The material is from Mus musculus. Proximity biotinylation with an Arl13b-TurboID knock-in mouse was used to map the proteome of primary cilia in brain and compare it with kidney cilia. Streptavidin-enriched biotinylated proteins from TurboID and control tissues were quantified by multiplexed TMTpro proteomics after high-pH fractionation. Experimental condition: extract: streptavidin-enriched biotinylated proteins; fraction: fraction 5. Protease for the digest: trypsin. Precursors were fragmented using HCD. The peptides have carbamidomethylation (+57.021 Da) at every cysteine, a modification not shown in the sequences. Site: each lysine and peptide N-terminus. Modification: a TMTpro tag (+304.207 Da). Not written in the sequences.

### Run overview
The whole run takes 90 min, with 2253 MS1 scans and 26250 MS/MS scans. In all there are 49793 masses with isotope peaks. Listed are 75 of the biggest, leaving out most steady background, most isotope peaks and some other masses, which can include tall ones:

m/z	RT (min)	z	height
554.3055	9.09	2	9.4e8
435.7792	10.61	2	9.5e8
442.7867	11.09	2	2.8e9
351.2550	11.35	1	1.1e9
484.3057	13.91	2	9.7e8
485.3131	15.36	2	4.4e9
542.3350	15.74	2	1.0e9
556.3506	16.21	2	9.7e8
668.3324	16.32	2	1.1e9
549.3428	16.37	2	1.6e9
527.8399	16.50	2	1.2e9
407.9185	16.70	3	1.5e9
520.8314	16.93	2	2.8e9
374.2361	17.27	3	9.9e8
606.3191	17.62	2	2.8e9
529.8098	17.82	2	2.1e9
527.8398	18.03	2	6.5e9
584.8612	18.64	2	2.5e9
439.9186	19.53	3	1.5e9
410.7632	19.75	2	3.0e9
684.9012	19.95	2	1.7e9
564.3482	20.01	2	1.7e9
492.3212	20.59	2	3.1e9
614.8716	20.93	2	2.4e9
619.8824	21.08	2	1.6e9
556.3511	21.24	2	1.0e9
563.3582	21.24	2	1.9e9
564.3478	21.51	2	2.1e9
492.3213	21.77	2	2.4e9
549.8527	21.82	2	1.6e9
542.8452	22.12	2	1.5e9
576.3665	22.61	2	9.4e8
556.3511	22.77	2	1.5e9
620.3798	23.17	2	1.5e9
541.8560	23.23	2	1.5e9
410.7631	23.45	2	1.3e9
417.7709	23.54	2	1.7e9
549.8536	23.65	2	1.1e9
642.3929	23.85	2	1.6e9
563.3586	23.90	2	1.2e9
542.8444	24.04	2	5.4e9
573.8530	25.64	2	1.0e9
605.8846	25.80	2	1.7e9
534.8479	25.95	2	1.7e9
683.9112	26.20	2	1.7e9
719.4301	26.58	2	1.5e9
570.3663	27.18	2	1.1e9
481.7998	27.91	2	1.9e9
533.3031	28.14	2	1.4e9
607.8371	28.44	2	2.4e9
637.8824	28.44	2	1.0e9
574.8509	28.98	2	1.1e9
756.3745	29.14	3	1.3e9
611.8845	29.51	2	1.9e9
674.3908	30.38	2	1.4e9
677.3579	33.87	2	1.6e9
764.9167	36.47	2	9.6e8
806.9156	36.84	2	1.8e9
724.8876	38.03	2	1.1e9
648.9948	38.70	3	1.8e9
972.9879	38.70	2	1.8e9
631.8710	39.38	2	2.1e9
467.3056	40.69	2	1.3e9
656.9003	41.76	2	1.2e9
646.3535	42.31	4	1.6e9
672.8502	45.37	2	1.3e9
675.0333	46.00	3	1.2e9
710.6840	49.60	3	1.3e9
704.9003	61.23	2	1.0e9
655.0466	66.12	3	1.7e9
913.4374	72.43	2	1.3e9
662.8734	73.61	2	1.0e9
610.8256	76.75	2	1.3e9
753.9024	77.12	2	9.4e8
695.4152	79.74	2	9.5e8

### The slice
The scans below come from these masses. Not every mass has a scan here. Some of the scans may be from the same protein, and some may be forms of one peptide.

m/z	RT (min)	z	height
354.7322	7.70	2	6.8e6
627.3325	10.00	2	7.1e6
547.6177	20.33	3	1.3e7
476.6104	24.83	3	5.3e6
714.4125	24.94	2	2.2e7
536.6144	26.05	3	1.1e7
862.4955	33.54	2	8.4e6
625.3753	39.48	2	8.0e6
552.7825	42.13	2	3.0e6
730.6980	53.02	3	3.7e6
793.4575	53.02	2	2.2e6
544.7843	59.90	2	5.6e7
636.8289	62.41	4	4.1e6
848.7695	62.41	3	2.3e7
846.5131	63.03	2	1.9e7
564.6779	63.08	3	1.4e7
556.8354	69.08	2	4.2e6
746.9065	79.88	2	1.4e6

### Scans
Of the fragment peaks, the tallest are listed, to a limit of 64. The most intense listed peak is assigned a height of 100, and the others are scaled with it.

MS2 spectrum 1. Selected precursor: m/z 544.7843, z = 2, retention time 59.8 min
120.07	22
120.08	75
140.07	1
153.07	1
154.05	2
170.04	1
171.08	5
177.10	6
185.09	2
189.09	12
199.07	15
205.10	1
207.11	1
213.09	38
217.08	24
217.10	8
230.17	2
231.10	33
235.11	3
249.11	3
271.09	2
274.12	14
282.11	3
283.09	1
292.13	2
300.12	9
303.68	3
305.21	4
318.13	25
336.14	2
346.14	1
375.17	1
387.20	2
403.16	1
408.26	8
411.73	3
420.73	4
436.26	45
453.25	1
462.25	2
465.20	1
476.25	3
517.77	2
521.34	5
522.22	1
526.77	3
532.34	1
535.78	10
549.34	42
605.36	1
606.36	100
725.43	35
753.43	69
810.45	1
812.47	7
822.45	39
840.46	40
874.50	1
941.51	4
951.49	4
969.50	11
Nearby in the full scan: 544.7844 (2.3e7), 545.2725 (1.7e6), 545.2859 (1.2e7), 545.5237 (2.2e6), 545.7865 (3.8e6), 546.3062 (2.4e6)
Annotated peaks: y(1) +T = 120.07, y(2) +E = 249.11, y(3) +S = 336.14, b(1) +M = 436.26, b(2) +I = 549.34, b(3) +G = 606.36, b(4) +F = 753.43, b(5) +S = 840.46, b(6) +E = 969.50, y(2)-H2O = 231.10, y(3)-H2O = 318.13, y(4)-H2O = 465.20, y(5)-H2O = 522.22, b(5)-H2O = 822.45, b(6)-H2O = 951.49, a(1) = 408.26, a(2) = 521.34, a(4) = 725.43, a(5) = 812.47, a(6) = 941.51, precursor-H2O++ = 535.78, internal GF-CO = 177.10, internal SE-CO = 189.09, internal SE-H2O = 199.07, internal GF = 205.10, internal FS-CO = 207.11, internal SE = 217.08, internal FS-H2O = 217.10, internal FS = 235.11, internal GFS-H2O = 274.12, internal GFS = 292.13, Imm-F = 120.08, tag ion = 305.21
Rank 1: MIGFSET
Probability: 99%
Source protein: Vesicle-fusing ATPase (Nsf, P46460)

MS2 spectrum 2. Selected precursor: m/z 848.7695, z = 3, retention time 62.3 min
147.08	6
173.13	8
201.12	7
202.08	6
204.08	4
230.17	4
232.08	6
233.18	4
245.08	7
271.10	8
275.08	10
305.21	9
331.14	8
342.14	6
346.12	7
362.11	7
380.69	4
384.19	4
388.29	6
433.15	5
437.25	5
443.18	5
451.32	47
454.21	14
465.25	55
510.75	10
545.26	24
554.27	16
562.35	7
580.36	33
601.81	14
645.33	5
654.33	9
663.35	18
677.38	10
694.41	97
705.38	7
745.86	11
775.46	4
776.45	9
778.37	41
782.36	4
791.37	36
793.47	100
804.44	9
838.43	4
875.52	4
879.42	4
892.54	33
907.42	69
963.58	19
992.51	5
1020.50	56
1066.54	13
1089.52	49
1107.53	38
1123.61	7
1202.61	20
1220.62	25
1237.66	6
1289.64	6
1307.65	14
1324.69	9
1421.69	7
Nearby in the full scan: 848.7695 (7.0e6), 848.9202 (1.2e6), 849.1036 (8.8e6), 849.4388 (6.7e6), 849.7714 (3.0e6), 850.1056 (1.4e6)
Annotated peaks: y(1) +K = 451.32, y(2) +E = 580.36, y(3) +N = 694.41, y(4) +V = 793.47, y(5) +V = 892.54, y(6) +A = 963.58, y(7) +C = 1123.61, y(8) +N = 1237.66, y(9) +S = 1324.69, b(1) +C = 465.25, b(3) +PT = 663.35, b(4) +D = 778.37, b(5) +E = 907.42, b(6) +L = 1020.50, b(7) +S = 1107.53, b(8) +L = 1220.62, b(9) +S = 1307.65, b(10) +N = 1421.69, y(2)-H2O = 562.35, y(3)-NH3 = 677.38, y(4)-H2O = 775.46, y(4)-NH3 = 776.45, y(5)-NH3 = 875.52, y(9)-NH3++ = 654.33, b(7)-H2O = 1089.52, b(8)-H2O = 1202.61, b(9)-H2O = 1289.64, a(1) = 437.25, a(5) = 879.42, a(6) = 992.51, internal LS-CO = 173.13, internal LS = 201.12, internal SN = 202.08, internal CA-CO = 204.08, internal CA = 232.08, internal DE = 245.08, internal NC = 275.08, internal CAV = 331.14, internal NCA = 346.12, internal SNC = 362.11, internal SNCA = 433.15, internal PTDE = 443.18, tag ion = 305.21
Rank 1: CPTDELSLSNCAVVNEK
Probability: 99%
Source protein: Vesicle-fusing ATPase (Nsf, P46460)

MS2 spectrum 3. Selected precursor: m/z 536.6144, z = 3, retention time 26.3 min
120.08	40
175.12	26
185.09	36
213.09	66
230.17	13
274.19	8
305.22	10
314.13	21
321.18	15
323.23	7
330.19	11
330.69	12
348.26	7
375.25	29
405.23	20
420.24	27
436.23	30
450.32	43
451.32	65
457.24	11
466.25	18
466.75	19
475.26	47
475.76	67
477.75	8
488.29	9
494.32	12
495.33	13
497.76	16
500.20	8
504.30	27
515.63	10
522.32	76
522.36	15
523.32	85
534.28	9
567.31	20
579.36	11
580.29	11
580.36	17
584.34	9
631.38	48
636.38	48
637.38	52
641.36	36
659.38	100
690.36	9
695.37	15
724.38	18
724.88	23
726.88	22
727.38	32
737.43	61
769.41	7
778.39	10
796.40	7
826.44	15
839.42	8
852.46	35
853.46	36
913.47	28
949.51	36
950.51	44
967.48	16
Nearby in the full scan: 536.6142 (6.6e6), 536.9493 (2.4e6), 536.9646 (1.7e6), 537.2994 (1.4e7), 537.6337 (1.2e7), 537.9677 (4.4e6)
Annotated peaks: y(1) +R = 175.12, y(2) +V = 274.19, y(3) +M = 405.23, y(4) +V = 504.30, y(5) +H = 641.36, y(5)++ = 321.18, y(6) +Q = 769.41, y(7) +G = 826.44, y(8) +S = 913.47, y(8)++ = 457.24, b(1) +D = 420.24, b(2) +F = 567.31, b(3) +Q = 695.37, b(5) +SG = 839.42, b(6) +Q = 967.48, Imm-F = 120.08, tag ion = 305.22
Rank 1: DFQSGQHVMVR
Probability: 99%
Source protein: Vesicle-fusing ATPase (Nsf, P46460)

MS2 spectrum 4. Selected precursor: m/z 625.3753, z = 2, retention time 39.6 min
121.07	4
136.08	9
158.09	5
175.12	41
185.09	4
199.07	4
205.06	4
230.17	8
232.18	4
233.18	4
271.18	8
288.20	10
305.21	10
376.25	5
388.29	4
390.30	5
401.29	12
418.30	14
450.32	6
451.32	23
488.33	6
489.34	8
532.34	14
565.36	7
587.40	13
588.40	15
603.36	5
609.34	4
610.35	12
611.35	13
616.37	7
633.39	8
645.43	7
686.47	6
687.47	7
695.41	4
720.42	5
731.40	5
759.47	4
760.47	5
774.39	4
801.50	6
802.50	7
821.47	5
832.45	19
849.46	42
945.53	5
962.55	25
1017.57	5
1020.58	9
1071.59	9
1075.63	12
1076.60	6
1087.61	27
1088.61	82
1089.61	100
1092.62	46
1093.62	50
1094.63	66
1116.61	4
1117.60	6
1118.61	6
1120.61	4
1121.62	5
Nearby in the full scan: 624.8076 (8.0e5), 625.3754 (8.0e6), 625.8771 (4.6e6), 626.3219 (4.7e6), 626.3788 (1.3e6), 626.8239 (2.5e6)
Annotated peaks: y(1) +R = 175.12, y(2) +I = 288.20, y(3) +I = 401.29, y(6) +NSE = 731.40, y(7) +T = 832.45, b(1) +L = 418.30, b(3) +TN = 633.39, b(4) +S = 720.42, b(5) +E = 849.46, b(6) +I = 962.55, b(7) +I = 1075.63, y(1)-NH3 = 158.09, y(2)-NH3 = 271.18, a(1) = 390.30, a(5) = 821.47, precursor-H2O++ = 616.37, tag ion = 305.21
Rank 1: LTNSEIIR
Probability: 99%
Source protein: BMP/retinoic acid-inducible neural-specific protein 1 (Brinp1, Q920P3)

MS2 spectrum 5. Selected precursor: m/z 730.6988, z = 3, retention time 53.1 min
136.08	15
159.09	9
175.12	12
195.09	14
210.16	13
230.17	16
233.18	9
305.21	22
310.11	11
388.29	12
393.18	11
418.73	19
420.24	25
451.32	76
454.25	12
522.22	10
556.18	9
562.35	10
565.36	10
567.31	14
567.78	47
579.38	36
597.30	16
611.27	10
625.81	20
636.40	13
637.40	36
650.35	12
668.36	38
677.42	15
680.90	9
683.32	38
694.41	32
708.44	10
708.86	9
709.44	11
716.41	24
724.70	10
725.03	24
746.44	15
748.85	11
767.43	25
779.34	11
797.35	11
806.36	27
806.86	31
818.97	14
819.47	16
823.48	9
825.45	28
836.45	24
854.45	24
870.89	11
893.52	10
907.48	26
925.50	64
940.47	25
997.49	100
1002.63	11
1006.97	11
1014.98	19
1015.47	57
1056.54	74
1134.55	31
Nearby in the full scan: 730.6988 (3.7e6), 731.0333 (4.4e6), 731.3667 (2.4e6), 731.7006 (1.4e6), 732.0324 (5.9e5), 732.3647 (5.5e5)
Annotated peaks: y(1) +K = 451.32, y(2) +Q = 579.38, y(3) +D = 694.41, y(4) +M = 825.45, y(5) +D = 940.47, y(6) +G = 997.49, y(7) +H = 1134.55, y(7)++ = 567.78, b(1) +D = 420.24, b(2) +F = 567.31, b(3) +T = 668.36, b(4) +V = 767.43, b(5) +S = 854.45, b(6) +A = 925.50, b(7) +M = 1056.54, b(8)++ +H = 597.30, b(9)++ +G = 625.81, b(10)++ +D = 683.32, b(11)++ +M = 748.85, b(12)++ +D = 806.36, y(2)-NH3 = 562.35, b(3)-H2O = 650.35, b(5)-H2O = 836.45, b(6)-H2O = 907.48, b(12)-H2O++ = 797.35, precursor-H2O+++ = 724.70, precursor-NH3+++ = 725.03, internal HG = 195.09, internal HGD = 310.11, tag ion = 305.21, b(12)++ iso1 = 806.86
Rank 1: DFTVSAMHGDMDQK
Probability: 99%
Source protein: Eukaryotic initiation factor 4A-I (Eif4a1, P60843)

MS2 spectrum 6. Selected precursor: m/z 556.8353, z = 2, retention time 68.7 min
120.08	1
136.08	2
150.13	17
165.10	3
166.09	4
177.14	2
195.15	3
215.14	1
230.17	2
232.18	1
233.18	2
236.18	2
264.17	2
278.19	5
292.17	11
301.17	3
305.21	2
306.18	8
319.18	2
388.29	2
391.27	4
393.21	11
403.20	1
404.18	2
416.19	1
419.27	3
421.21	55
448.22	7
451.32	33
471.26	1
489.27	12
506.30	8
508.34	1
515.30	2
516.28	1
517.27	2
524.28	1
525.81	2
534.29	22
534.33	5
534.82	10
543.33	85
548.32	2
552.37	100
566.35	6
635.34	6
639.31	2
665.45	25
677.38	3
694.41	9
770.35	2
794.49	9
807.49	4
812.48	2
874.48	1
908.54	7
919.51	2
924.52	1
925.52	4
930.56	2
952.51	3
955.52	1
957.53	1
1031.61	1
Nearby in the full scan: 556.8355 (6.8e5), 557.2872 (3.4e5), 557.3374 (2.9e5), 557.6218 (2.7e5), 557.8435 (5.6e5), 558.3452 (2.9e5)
Annotated peaks: none
Rank 1: no reliable match

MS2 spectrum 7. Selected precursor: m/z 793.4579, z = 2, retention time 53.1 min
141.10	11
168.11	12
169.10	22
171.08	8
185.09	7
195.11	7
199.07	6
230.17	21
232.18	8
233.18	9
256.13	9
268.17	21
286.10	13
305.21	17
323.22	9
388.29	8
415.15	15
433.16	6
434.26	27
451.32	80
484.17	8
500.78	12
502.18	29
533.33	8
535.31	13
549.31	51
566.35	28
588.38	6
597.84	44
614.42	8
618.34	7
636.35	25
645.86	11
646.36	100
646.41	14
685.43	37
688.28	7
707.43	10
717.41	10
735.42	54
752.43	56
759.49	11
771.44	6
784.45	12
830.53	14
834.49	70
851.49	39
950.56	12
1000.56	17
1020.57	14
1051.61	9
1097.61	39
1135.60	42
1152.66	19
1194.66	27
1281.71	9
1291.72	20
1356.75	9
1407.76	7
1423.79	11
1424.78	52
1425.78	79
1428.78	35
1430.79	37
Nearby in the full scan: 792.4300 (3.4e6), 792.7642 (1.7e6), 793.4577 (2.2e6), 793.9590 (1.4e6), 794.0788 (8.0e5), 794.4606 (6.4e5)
Annotated peaks: y(1) +K = 451.32, y(2) +D = 566.35, y(3) +W = 752.43, y(4) +V = 851.49, y(5) +V = 950.56, y(6) +T = 1051.61, y(7) +T = 1152.66, b(1) +E = 434.26, b(2) +T = 535.31, b(3) +T = 636.35, b(4) +V = 735.42, b(5) +V = 834.49, b(6) +W = 1020.57, b(7) +D = 1135.60, b(3)-H2O = 618.34, b(4)-H2O = 717.41, a(4) = 707.43, precursor-H2O++ = 784.45, tag ion = 305.21
Rank 1: ETTVVWDK
Probability: 99%
Source protein: Glycerol kinase 2 (Gk2, Q9WU65) (or a close relative)

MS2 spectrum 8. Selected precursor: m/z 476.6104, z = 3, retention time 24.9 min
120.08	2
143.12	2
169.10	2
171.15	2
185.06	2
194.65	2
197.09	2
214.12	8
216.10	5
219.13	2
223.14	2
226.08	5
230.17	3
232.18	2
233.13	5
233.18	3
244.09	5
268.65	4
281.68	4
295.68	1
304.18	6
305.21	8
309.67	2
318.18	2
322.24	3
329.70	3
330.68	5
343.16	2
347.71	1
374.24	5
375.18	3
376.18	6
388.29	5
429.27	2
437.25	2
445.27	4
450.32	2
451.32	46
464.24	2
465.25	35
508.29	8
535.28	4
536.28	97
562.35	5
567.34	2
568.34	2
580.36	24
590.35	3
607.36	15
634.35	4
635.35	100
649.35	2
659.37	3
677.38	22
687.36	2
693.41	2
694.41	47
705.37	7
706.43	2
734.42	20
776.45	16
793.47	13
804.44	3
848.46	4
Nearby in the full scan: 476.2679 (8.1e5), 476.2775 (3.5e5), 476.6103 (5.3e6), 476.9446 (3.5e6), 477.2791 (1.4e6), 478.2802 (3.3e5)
Relative to scan 2, this peptide measures about 1116.48 Da lighter. The peaks in common include scan 2's b(1), y(1), y(2), y(3) and y(4).
Annotated peaks: y(1) +K = 451.32, y(2) +E = 580.36, y(3) +N = 694.41, y(3)++ = 347.71, y(4) +V = 793.47, b(1) +C = 465.25, b(2) +A = 536.28, b(3) +V = 635.35, b(4) +V = 734.42, b(5) +N = 848.46, y(2)-H2O = 562.35, y(2)-H2O++ = 281.68, y(3)-NH3 = 677.38, y(4)-NH3 = 776.45, a(1) = 437.25, a(2) = 508.29, a(3) = 607.36, a(4) = 706.43, internal VN = 214.12, internal NE-CO = 216.10, internal NE-H2O = 226.08, internal NE = 244.09, internal VNE = 343.16, tag ion = 305.21
Rank 1: CAVVNEK
Probability: 99%
Source protein: Vesicle-fusing ATPase (Nsf, P46460)

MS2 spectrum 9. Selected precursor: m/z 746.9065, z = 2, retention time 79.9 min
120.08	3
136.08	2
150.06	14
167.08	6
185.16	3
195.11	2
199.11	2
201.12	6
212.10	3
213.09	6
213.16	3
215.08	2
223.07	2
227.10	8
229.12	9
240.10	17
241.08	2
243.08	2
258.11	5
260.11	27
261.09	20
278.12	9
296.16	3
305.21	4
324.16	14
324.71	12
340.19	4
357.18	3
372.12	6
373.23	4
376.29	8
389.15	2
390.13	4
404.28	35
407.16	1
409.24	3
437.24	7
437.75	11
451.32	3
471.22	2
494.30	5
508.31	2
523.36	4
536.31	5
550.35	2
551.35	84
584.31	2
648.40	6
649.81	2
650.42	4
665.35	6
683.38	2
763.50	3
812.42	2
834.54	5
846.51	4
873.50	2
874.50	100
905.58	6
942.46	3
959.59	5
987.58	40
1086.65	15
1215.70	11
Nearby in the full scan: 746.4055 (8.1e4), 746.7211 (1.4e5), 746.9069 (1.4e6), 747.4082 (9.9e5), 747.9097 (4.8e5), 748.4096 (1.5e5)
Annotated peaks: y(1) +M = 150.06, y(2) +Q = 278.12, y(3) +E = 407.16, y(8) = 942.46, b(1) +V = 404.28, b(2) +F = 551.35, b(3) +P = 648.40, b(5) +PE = 874.50, b(6) +I = 987.58, b(7) +V = 1086.65, b(8) +E = 1215.70, y(2)-H2O = 260.11, y(2)-NH3 = 261.09, y(3)-H2O = 389.15, y(3)-NH3 = 390.13, a(1) = 376.29, a(2) = 523.36, a(5) = 846.51, a(6) = 959.59, internal IV-CO = 185.16, internal PP = 195.11, internal PE-CO = 199.11, internal VE-CO = 201.12, internal IV = 213.16, internal PE = 227.10, internal VE = 229.12, internal EQ-H2O = 240.10, internal EQ = 258.11, internal PPE = 324.16, internal PEI = 340.19, internal VEQ = 357.18, internal PPEI = 437.24, internal FPPE = 471.22, internal PPEIV = 536.31, internal PPEIVE = 665.35, Imm-F = 120.08, tag ion = 305.21
Rank 1: VFPPEIVEQM
Probability: 99%
Source protein: Vesicle-fusing ATPase (Nsf, P46460)

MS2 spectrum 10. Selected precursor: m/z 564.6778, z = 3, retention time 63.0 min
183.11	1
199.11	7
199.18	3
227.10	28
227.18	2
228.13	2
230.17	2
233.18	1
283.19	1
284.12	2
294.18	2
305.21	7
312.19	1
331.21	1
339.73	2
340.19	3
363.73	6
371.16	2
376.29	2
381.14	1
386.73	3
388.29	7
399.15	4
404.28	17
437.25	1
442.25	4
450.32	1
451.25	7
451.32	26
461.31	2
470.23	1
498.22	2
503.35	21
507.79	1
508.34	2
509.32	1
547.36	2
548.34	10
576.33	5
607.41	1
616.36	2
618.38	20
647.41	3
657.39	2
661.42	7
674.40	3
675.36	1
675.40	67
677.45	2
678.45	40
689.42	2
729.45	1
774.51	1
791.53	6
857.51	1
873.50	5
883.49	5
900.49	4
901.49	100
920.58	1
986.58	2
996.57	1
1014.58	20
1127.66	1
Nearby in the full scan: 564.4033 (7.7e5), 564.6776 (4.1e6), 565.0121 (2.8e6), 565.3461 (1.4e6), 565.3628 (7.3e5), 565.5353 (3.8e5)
Annotated peaks: y(1) +K = 451.32, y(2)++ +N = 283.19, y(3) +L = 678.45, y(3)++ = 339.73, y(4) +I = 791.53, y(5) +E = 920.58, y(6)++ +P = 509.32, b(1) +V = 404.28, b(2) +V = 503.35, b(3) +N(+0.98) = 618.38, b(4) +G = 675.40, b(6) +PE = 901.49, b(7) +I = 1014.58, b(8) +L = 1127.66, y(2)-H2O = 547.36, y(2)-NH3 = 548.34, y(3)-NH3 = 661.42, y(3)-NH3++ = 331.21, y(4)-NH3 = 774.51, b(4)-H2O = 657.39, b(6)-H2O = 883.49, b(7)-H2O = 996.57, a(1) = 376.29, a(4) = 647.41, a(6) = 873.50, a(7) = 986.58, internal PE-CO = 199.11, internal IL-CO = 199.18, internal PE = 227.10, internal IL = 227.18, internal LN = 228.13, internal GPE = 284.12, internal PEI = 340.19, internal N(+0.98)GPE = 399.15, tag ion = 305.21
Rank 1: VVN(+0.98)GPEILNK
Probability: 99%
Source protein: Vesicle-fusing ATPase (Nsf, P46460)

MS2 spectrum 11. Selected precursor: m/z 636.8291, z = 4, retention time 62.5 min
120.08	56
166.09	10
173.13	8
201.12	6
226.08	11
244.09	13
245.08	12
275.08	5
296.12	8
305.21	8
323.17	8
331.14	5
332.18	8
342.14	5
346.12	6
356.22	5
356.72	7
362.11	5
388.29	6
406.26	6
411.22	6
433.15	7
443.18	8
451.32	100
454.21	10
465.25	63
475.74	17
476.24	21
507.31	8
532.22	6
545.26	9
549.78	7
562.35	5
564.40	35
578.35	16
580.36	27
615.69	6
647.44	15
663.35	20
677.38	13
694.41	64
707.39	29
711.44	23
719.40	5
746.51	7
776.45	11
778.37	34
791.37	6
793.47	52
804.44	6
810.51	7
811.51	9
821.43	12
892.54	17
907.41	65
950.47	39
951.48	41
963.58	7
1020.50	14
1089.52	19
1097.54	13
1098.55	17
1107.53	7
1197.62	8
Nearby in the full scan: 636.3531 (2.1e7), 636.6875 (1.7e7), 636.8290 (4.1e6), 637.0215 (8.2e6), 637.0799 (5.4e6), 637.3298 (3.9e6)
The same neutral mass as scan 2, in a different charge state and at about the same time. Shared peaks include that scan's b(6), b(7), y(1), y(2), y(3), y(4), y(5) and y(6).
Annotated peaks: y(1) +K = 451.32, y(2) +E = 580.36, y(3) +N = 694.41, y(4) +V = 793.47, y(5) +V = 892.54, y(6) +A = 963.58, b(1) +C = 465.25, b(3) +PT = 663.35, b(4) +D = 778.37, b(5) +E = 907.41, b(6) +L = 1020.50, b(7) +S = 1107.53, y(2)-H2O = 562.35, y(3)-NH3 = 677.38, y(4)-NH3 = 776.45, b(7)-H2O = 1089.52, internal LS-CO = 173.13, internal LS = 201.12, internal NE-H2O = 226.08, internal NE = 244.09, internal DE = 245.08, internal NC = 275.08, internal CAV = 331.14, internal NCA = 346.12, internal SNC = 362.11, internal SNCA = 433.15, internal PTDE = 443.18, tag ion = 305.21
Rank 1: CPTDELSLSNCAVVNEK
Probability: 99%
Source protein: Vesicle-fusing ATPase (Nsf, P46460)
Likely also present: TTAENEFVM(+15.99)LK (3+, m/z 636.35): b(2) = 507.31, y(2) = 564.40, b(3) = 578.35, b(4) = 707.39, y(3) = 711.44, y(4) = 810.51, b(5) = 821.43, b(6) = 950.47, b(7) = 1097.54

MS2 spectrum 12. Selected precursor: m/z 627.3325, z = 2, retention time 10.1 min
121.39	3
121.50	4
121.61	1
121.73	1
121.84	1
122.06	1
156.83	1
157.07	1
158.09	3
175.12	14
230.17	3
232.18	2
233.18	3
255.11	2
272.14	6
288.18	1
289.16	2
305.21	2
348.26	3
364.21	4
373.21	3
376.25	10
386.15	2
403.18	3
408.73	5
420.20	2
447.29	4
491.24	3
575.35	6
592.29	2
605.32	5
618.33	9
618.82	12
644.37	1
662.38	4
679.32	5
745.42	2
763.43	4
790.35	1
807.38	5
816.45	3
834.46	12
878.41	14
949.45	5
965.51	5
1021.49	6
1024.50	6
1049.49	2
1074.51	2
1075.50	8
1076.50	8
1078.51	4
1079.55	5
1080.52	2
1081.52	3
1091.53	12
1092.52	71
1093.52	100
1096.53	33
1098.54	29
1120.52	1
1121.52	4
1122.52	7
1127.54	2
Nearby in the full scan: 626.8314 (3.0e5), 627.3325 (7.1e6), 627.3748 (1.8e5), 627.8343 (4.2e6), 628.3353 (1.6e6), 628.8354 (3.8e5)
Annotated peaks: y(1) +R = 175.12, y(2) +N = 289.16, y(3) +M = 420.20, y(4) +A = 491.24, y(5) +T = 592.29, y(6) +S = 679.32, y(7) +Q = 807.38, y(8) +A = 878.41, b(1) +A = 376.25, b(2) +A = 447.29, b(3) +Q = 575.35, b(4) +S = 662.38, b(5) +T = 763.43, b(6) +A = 834.46, b(7) +M = 965.51, b(8) +N = 1079.55, y(1)-NH3 = 158.09, y(2)-NH3 = 272.14, y(3)-NH3 = 403.18, y(7)-NH3 = 790.35, b(4)-H2O = 644.37, b(5)-H2O = 745.42, b(6)-H2O = 816.45, a(1) = 348.26, precursor-H2O++ = 618.33, precursor-NH3++ = 618.82, tag ion = 305.21
Rank 1: AAQSTAMNR
Probability: 99%
Source protein: Vesicle-fusing ATPase (Nsf, P46460)

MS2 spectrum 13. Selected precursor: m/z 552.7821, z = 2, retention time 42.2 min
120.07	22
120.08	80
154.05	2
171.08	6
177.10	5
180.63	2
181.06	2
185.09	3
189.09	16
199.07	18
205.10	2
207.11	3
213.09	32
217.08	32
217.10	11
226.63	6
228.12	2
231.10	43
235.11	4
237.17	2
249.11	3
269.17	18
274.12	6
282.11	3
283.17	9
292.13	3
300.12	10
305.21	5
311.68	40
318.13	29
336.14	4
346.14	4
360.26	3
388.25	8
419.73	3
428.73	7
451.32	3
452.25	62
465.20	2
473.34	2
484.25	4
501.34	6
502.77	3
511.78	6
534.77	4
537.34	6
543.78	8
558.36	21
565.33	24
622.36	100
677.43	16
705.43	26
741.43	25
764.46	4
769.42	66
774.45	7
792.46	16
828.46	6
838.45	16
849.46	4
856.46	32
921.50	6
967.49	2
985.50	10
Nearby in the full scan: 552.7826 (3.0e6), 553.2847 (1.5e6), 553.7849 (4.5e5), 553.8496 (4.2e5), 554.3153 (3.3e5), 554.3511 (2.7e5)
Relative to scan 1, this peptide measures about 16.00 Da heavier. Shared peaks include scan 1's y(1), y(2) and y(3). Moved by the same mass: scan 1's b(1) to 452.25, b(2) to 565.33, b(3) to 622.36, b(4) to 769.42, b(5) to 856.46.
Annotated peaks: y(1) +T = 120.07, y(2) +E = 249.11, y(3) +S = 336.14, b(1) +M(+15.99) = 452.25, b(2) +I = 565.33, b(3) +G = 622.36, b(4) +F = 769.42, b(5) +S = 856.46, b(6) +E = 985.50, y(2)-H2O = 231.10, y(3)-H2O = 318.13, y(4)-H2O = 465.20, b(2)-CH4SO = 501.34, b(3)-CH4SO = 558.36, b(4)-CH4SO = 705.43, b(5)-CH4SO = 792.46, b(5)-H2O = 838.45, b(6)-CH4SO = 921.50, b(6)-H2O = 967.49, a(2) = 537.34, a(4) = 741.43, a(5) = 828.46, precursor-H2O++ = 543.78, internal GF-CO = 177.10, internal SE-CO = 189.09, internal SE-H2O = 199.07, internal GF = 205.10, internal FS-CO = 207.11, internal SE = 217.08, internal FS-H2O = 217.10, internal FS = 235.11, internal GFS-H2O = 274.12, internal GFS = 292.13, Imm-F = 120.08, tag ion = 305.21
Rank 1: M(+15.99)IGFSET
Probability: 99%
Source protein: Vesicle-fusing ATPase (Nsf, P46460)

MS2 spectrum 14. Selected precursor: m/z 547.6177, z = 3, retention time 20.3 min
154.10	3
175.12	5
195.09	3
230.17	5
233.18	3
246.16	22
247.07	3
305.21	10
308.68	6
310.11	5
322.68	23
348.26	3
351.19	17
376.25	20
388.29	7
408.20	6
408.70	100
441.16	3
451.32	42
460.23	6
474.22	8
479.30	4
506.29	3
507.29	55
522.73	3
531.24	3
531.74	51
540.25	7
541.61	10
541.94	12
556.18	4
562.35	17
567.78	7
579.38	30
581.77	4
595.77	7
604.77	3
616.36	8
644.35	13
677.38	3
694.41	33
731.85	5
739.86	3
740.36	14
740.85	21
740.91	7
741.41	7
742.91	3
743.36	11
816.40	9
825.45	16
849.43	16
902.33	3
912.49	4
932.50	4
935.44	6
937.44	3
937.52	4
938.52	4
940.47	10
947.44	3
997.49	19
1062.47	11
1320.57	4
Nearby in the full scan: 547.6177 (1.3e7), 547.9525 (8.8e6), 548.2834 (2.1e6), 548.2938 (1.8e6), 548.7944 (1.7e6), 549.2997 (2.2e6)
Compared with scan 5, this peptide measures about 549.24 Da lighter. The peaks in common include that scan's y(1), y(2), y(3), y(4), y(5), y(6) and y(7)++. Shifted by that mass, divided by the ion's charge: that scan's b(6) to 376.25 (b(1) here), b(7) to 507.29 (b(2) here), b(8)++ to 322.68 (b(3)++ here), b(9)++ to 351.19 (b(4)++ here), b(10)++ to 408.70 (b(5)++ here).
Annotated peaks: y(1) +K = 451.32, y(2) +Q = 579.38, y(3) +D = 694.41, y(4) +M = 825.45, y(5) +D = 940.47, y(6) +G = 997.49, y(7)++ +H = 567.78, b(1) +A = 376.25, b(2) +M = 507.29, b(3) +H = 644.35, b(3)++ = 322.68, b(4)++ +G = 351.19, b(5) +D = 816.40, b(5)++ = 408.70, b(6) +M = 947.44, b(6)++ = 474.22, b(7) +D = 1062.47, b(7)++ = 531.74, b(8)++ +Q = 595.77, y(2)-NH3 = 562.35, y(3)-NH3 = 677.38, b(7)-H2O++ = 522.73, a(1) = 348.26, a(2) = 479.30, a(3) = 616.36, precursor-H2O+++ = 541.61, precursor-NH3+++ = 541.94, internal HG = 195.09, internal DM = 247.07, internal HGD = 310.11, internal MHGD = 441.16, tag ion = 305.21
Rank 1: AMHGDMDQK
Probability: 99%
Source protein: Eukaryotic initiation factor 4A-I (Eif4a1, P60843)

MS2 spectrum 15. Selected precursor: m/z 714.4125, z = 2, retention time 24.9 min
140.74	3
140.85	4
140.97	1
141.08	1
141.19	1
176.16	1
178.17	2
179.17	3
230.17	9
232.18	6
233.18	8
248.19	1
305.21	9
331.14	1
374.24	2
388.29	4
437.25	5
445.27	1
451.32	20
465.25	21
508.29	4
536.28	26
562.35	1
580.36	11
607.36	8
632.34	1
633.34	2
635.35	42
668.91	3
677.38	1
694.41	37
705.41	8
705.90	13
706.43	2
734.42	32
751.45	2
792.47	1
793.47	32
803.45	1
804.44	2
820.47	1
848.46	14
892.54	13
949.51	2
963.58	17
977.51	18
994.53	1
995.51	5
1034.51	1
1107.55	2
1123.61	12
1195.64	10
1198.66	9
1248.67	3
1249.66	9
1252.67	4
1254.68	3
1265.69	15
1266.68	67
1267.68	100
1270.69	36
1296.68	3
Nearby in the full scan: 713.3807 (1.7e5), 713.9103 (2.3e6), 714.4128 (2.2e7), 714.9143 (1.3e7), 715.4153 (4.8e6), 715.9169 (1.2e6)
Same neutral mass as scan 8, in a different charge state and at about the same time. The peaks in common include scan 8's b(2), b(3), b(4), b(5), y(1), y(2), y(3) and y(4).
Annotated peaks: y(1) +K = 451.32, y(2) +E = 580.36, y(3) +N = 694.41, y(4) +V = 793.47, y(5) +V = 892.54, y(6) +A = 963.58, b(1) +C = 465.25, b(2) +A = 536.28, b(3) +V = 635.35, b(4) +V = 734.42, b(5) +N = 848.46, b(6) +E = 977.51, y(2)-H2O = 562.35, y(3)-NH3 = 677.38, a(1) = 437.25, a(2) = 508.29, a(3) = 607.36, a(4) = 706.43, a(5) = 820.47, a(6) = 949.51, precursor-H2O++ = 705.41, precursor-NH3++ = 705.90, tag ion = 305.21
Rank 1: CAVVNEK
Probability: 99%
Source protein: Vesicle-fusing ATPase (Nsf, P46460)

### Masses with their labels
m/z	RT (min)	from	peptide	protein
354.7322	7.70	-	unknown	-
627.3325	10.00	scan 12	AAQSTAMNR	Nsf
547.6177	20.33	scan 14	AMHGDMDQK	Eif4a1
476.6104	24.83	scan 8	CAVVNEK	Nsf
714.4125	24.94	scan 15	CAVVNEK	Nsf
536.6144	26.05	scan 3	DFQSGQHVMVR	Nsf
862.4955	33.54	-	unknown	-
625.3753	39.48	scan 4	LTNSEIIR	Brinp1
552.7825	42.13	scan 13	M(+15.99)IGFSET	Nsf
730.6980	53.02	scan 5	DFTVSAMHGDMDQK	Eif4a1
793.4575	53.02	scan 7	ETTVVWDK	Gk2 (or a close relative)
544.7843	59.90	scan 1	MIGFSET	Nsf
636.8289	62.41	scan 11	CPTDELSLSNCAVVNEK	Nsf
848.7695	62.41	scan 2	CPTDELSLSNCAVVNEK	Nsf
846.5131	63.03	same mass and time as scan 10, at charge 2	VVN(+0.98)GPEILNK	Nsf
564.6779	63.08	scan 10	VVN(+0.98)GPEILNK	Nsf
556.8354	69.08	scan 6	unknown	-
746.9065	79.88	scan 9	VFPPEIVEQM	Nsf

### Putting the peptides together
- Scans 1, 2, 3, 8, 9, 10, 11, 12, 13 and 15: 7 peptides of Vesicle-fusing ATPase (Nsf, P46460). These scans cover residues 11-38, 239-248, 284-293, 447-455 and 573-579 of its 744 residues.
- Scans 5 and 14: 2 peptides of Eukaryotic initiation factor 4A-I (Eif4a1, P60843). These scans cover residues 296-309 of its 406 residues.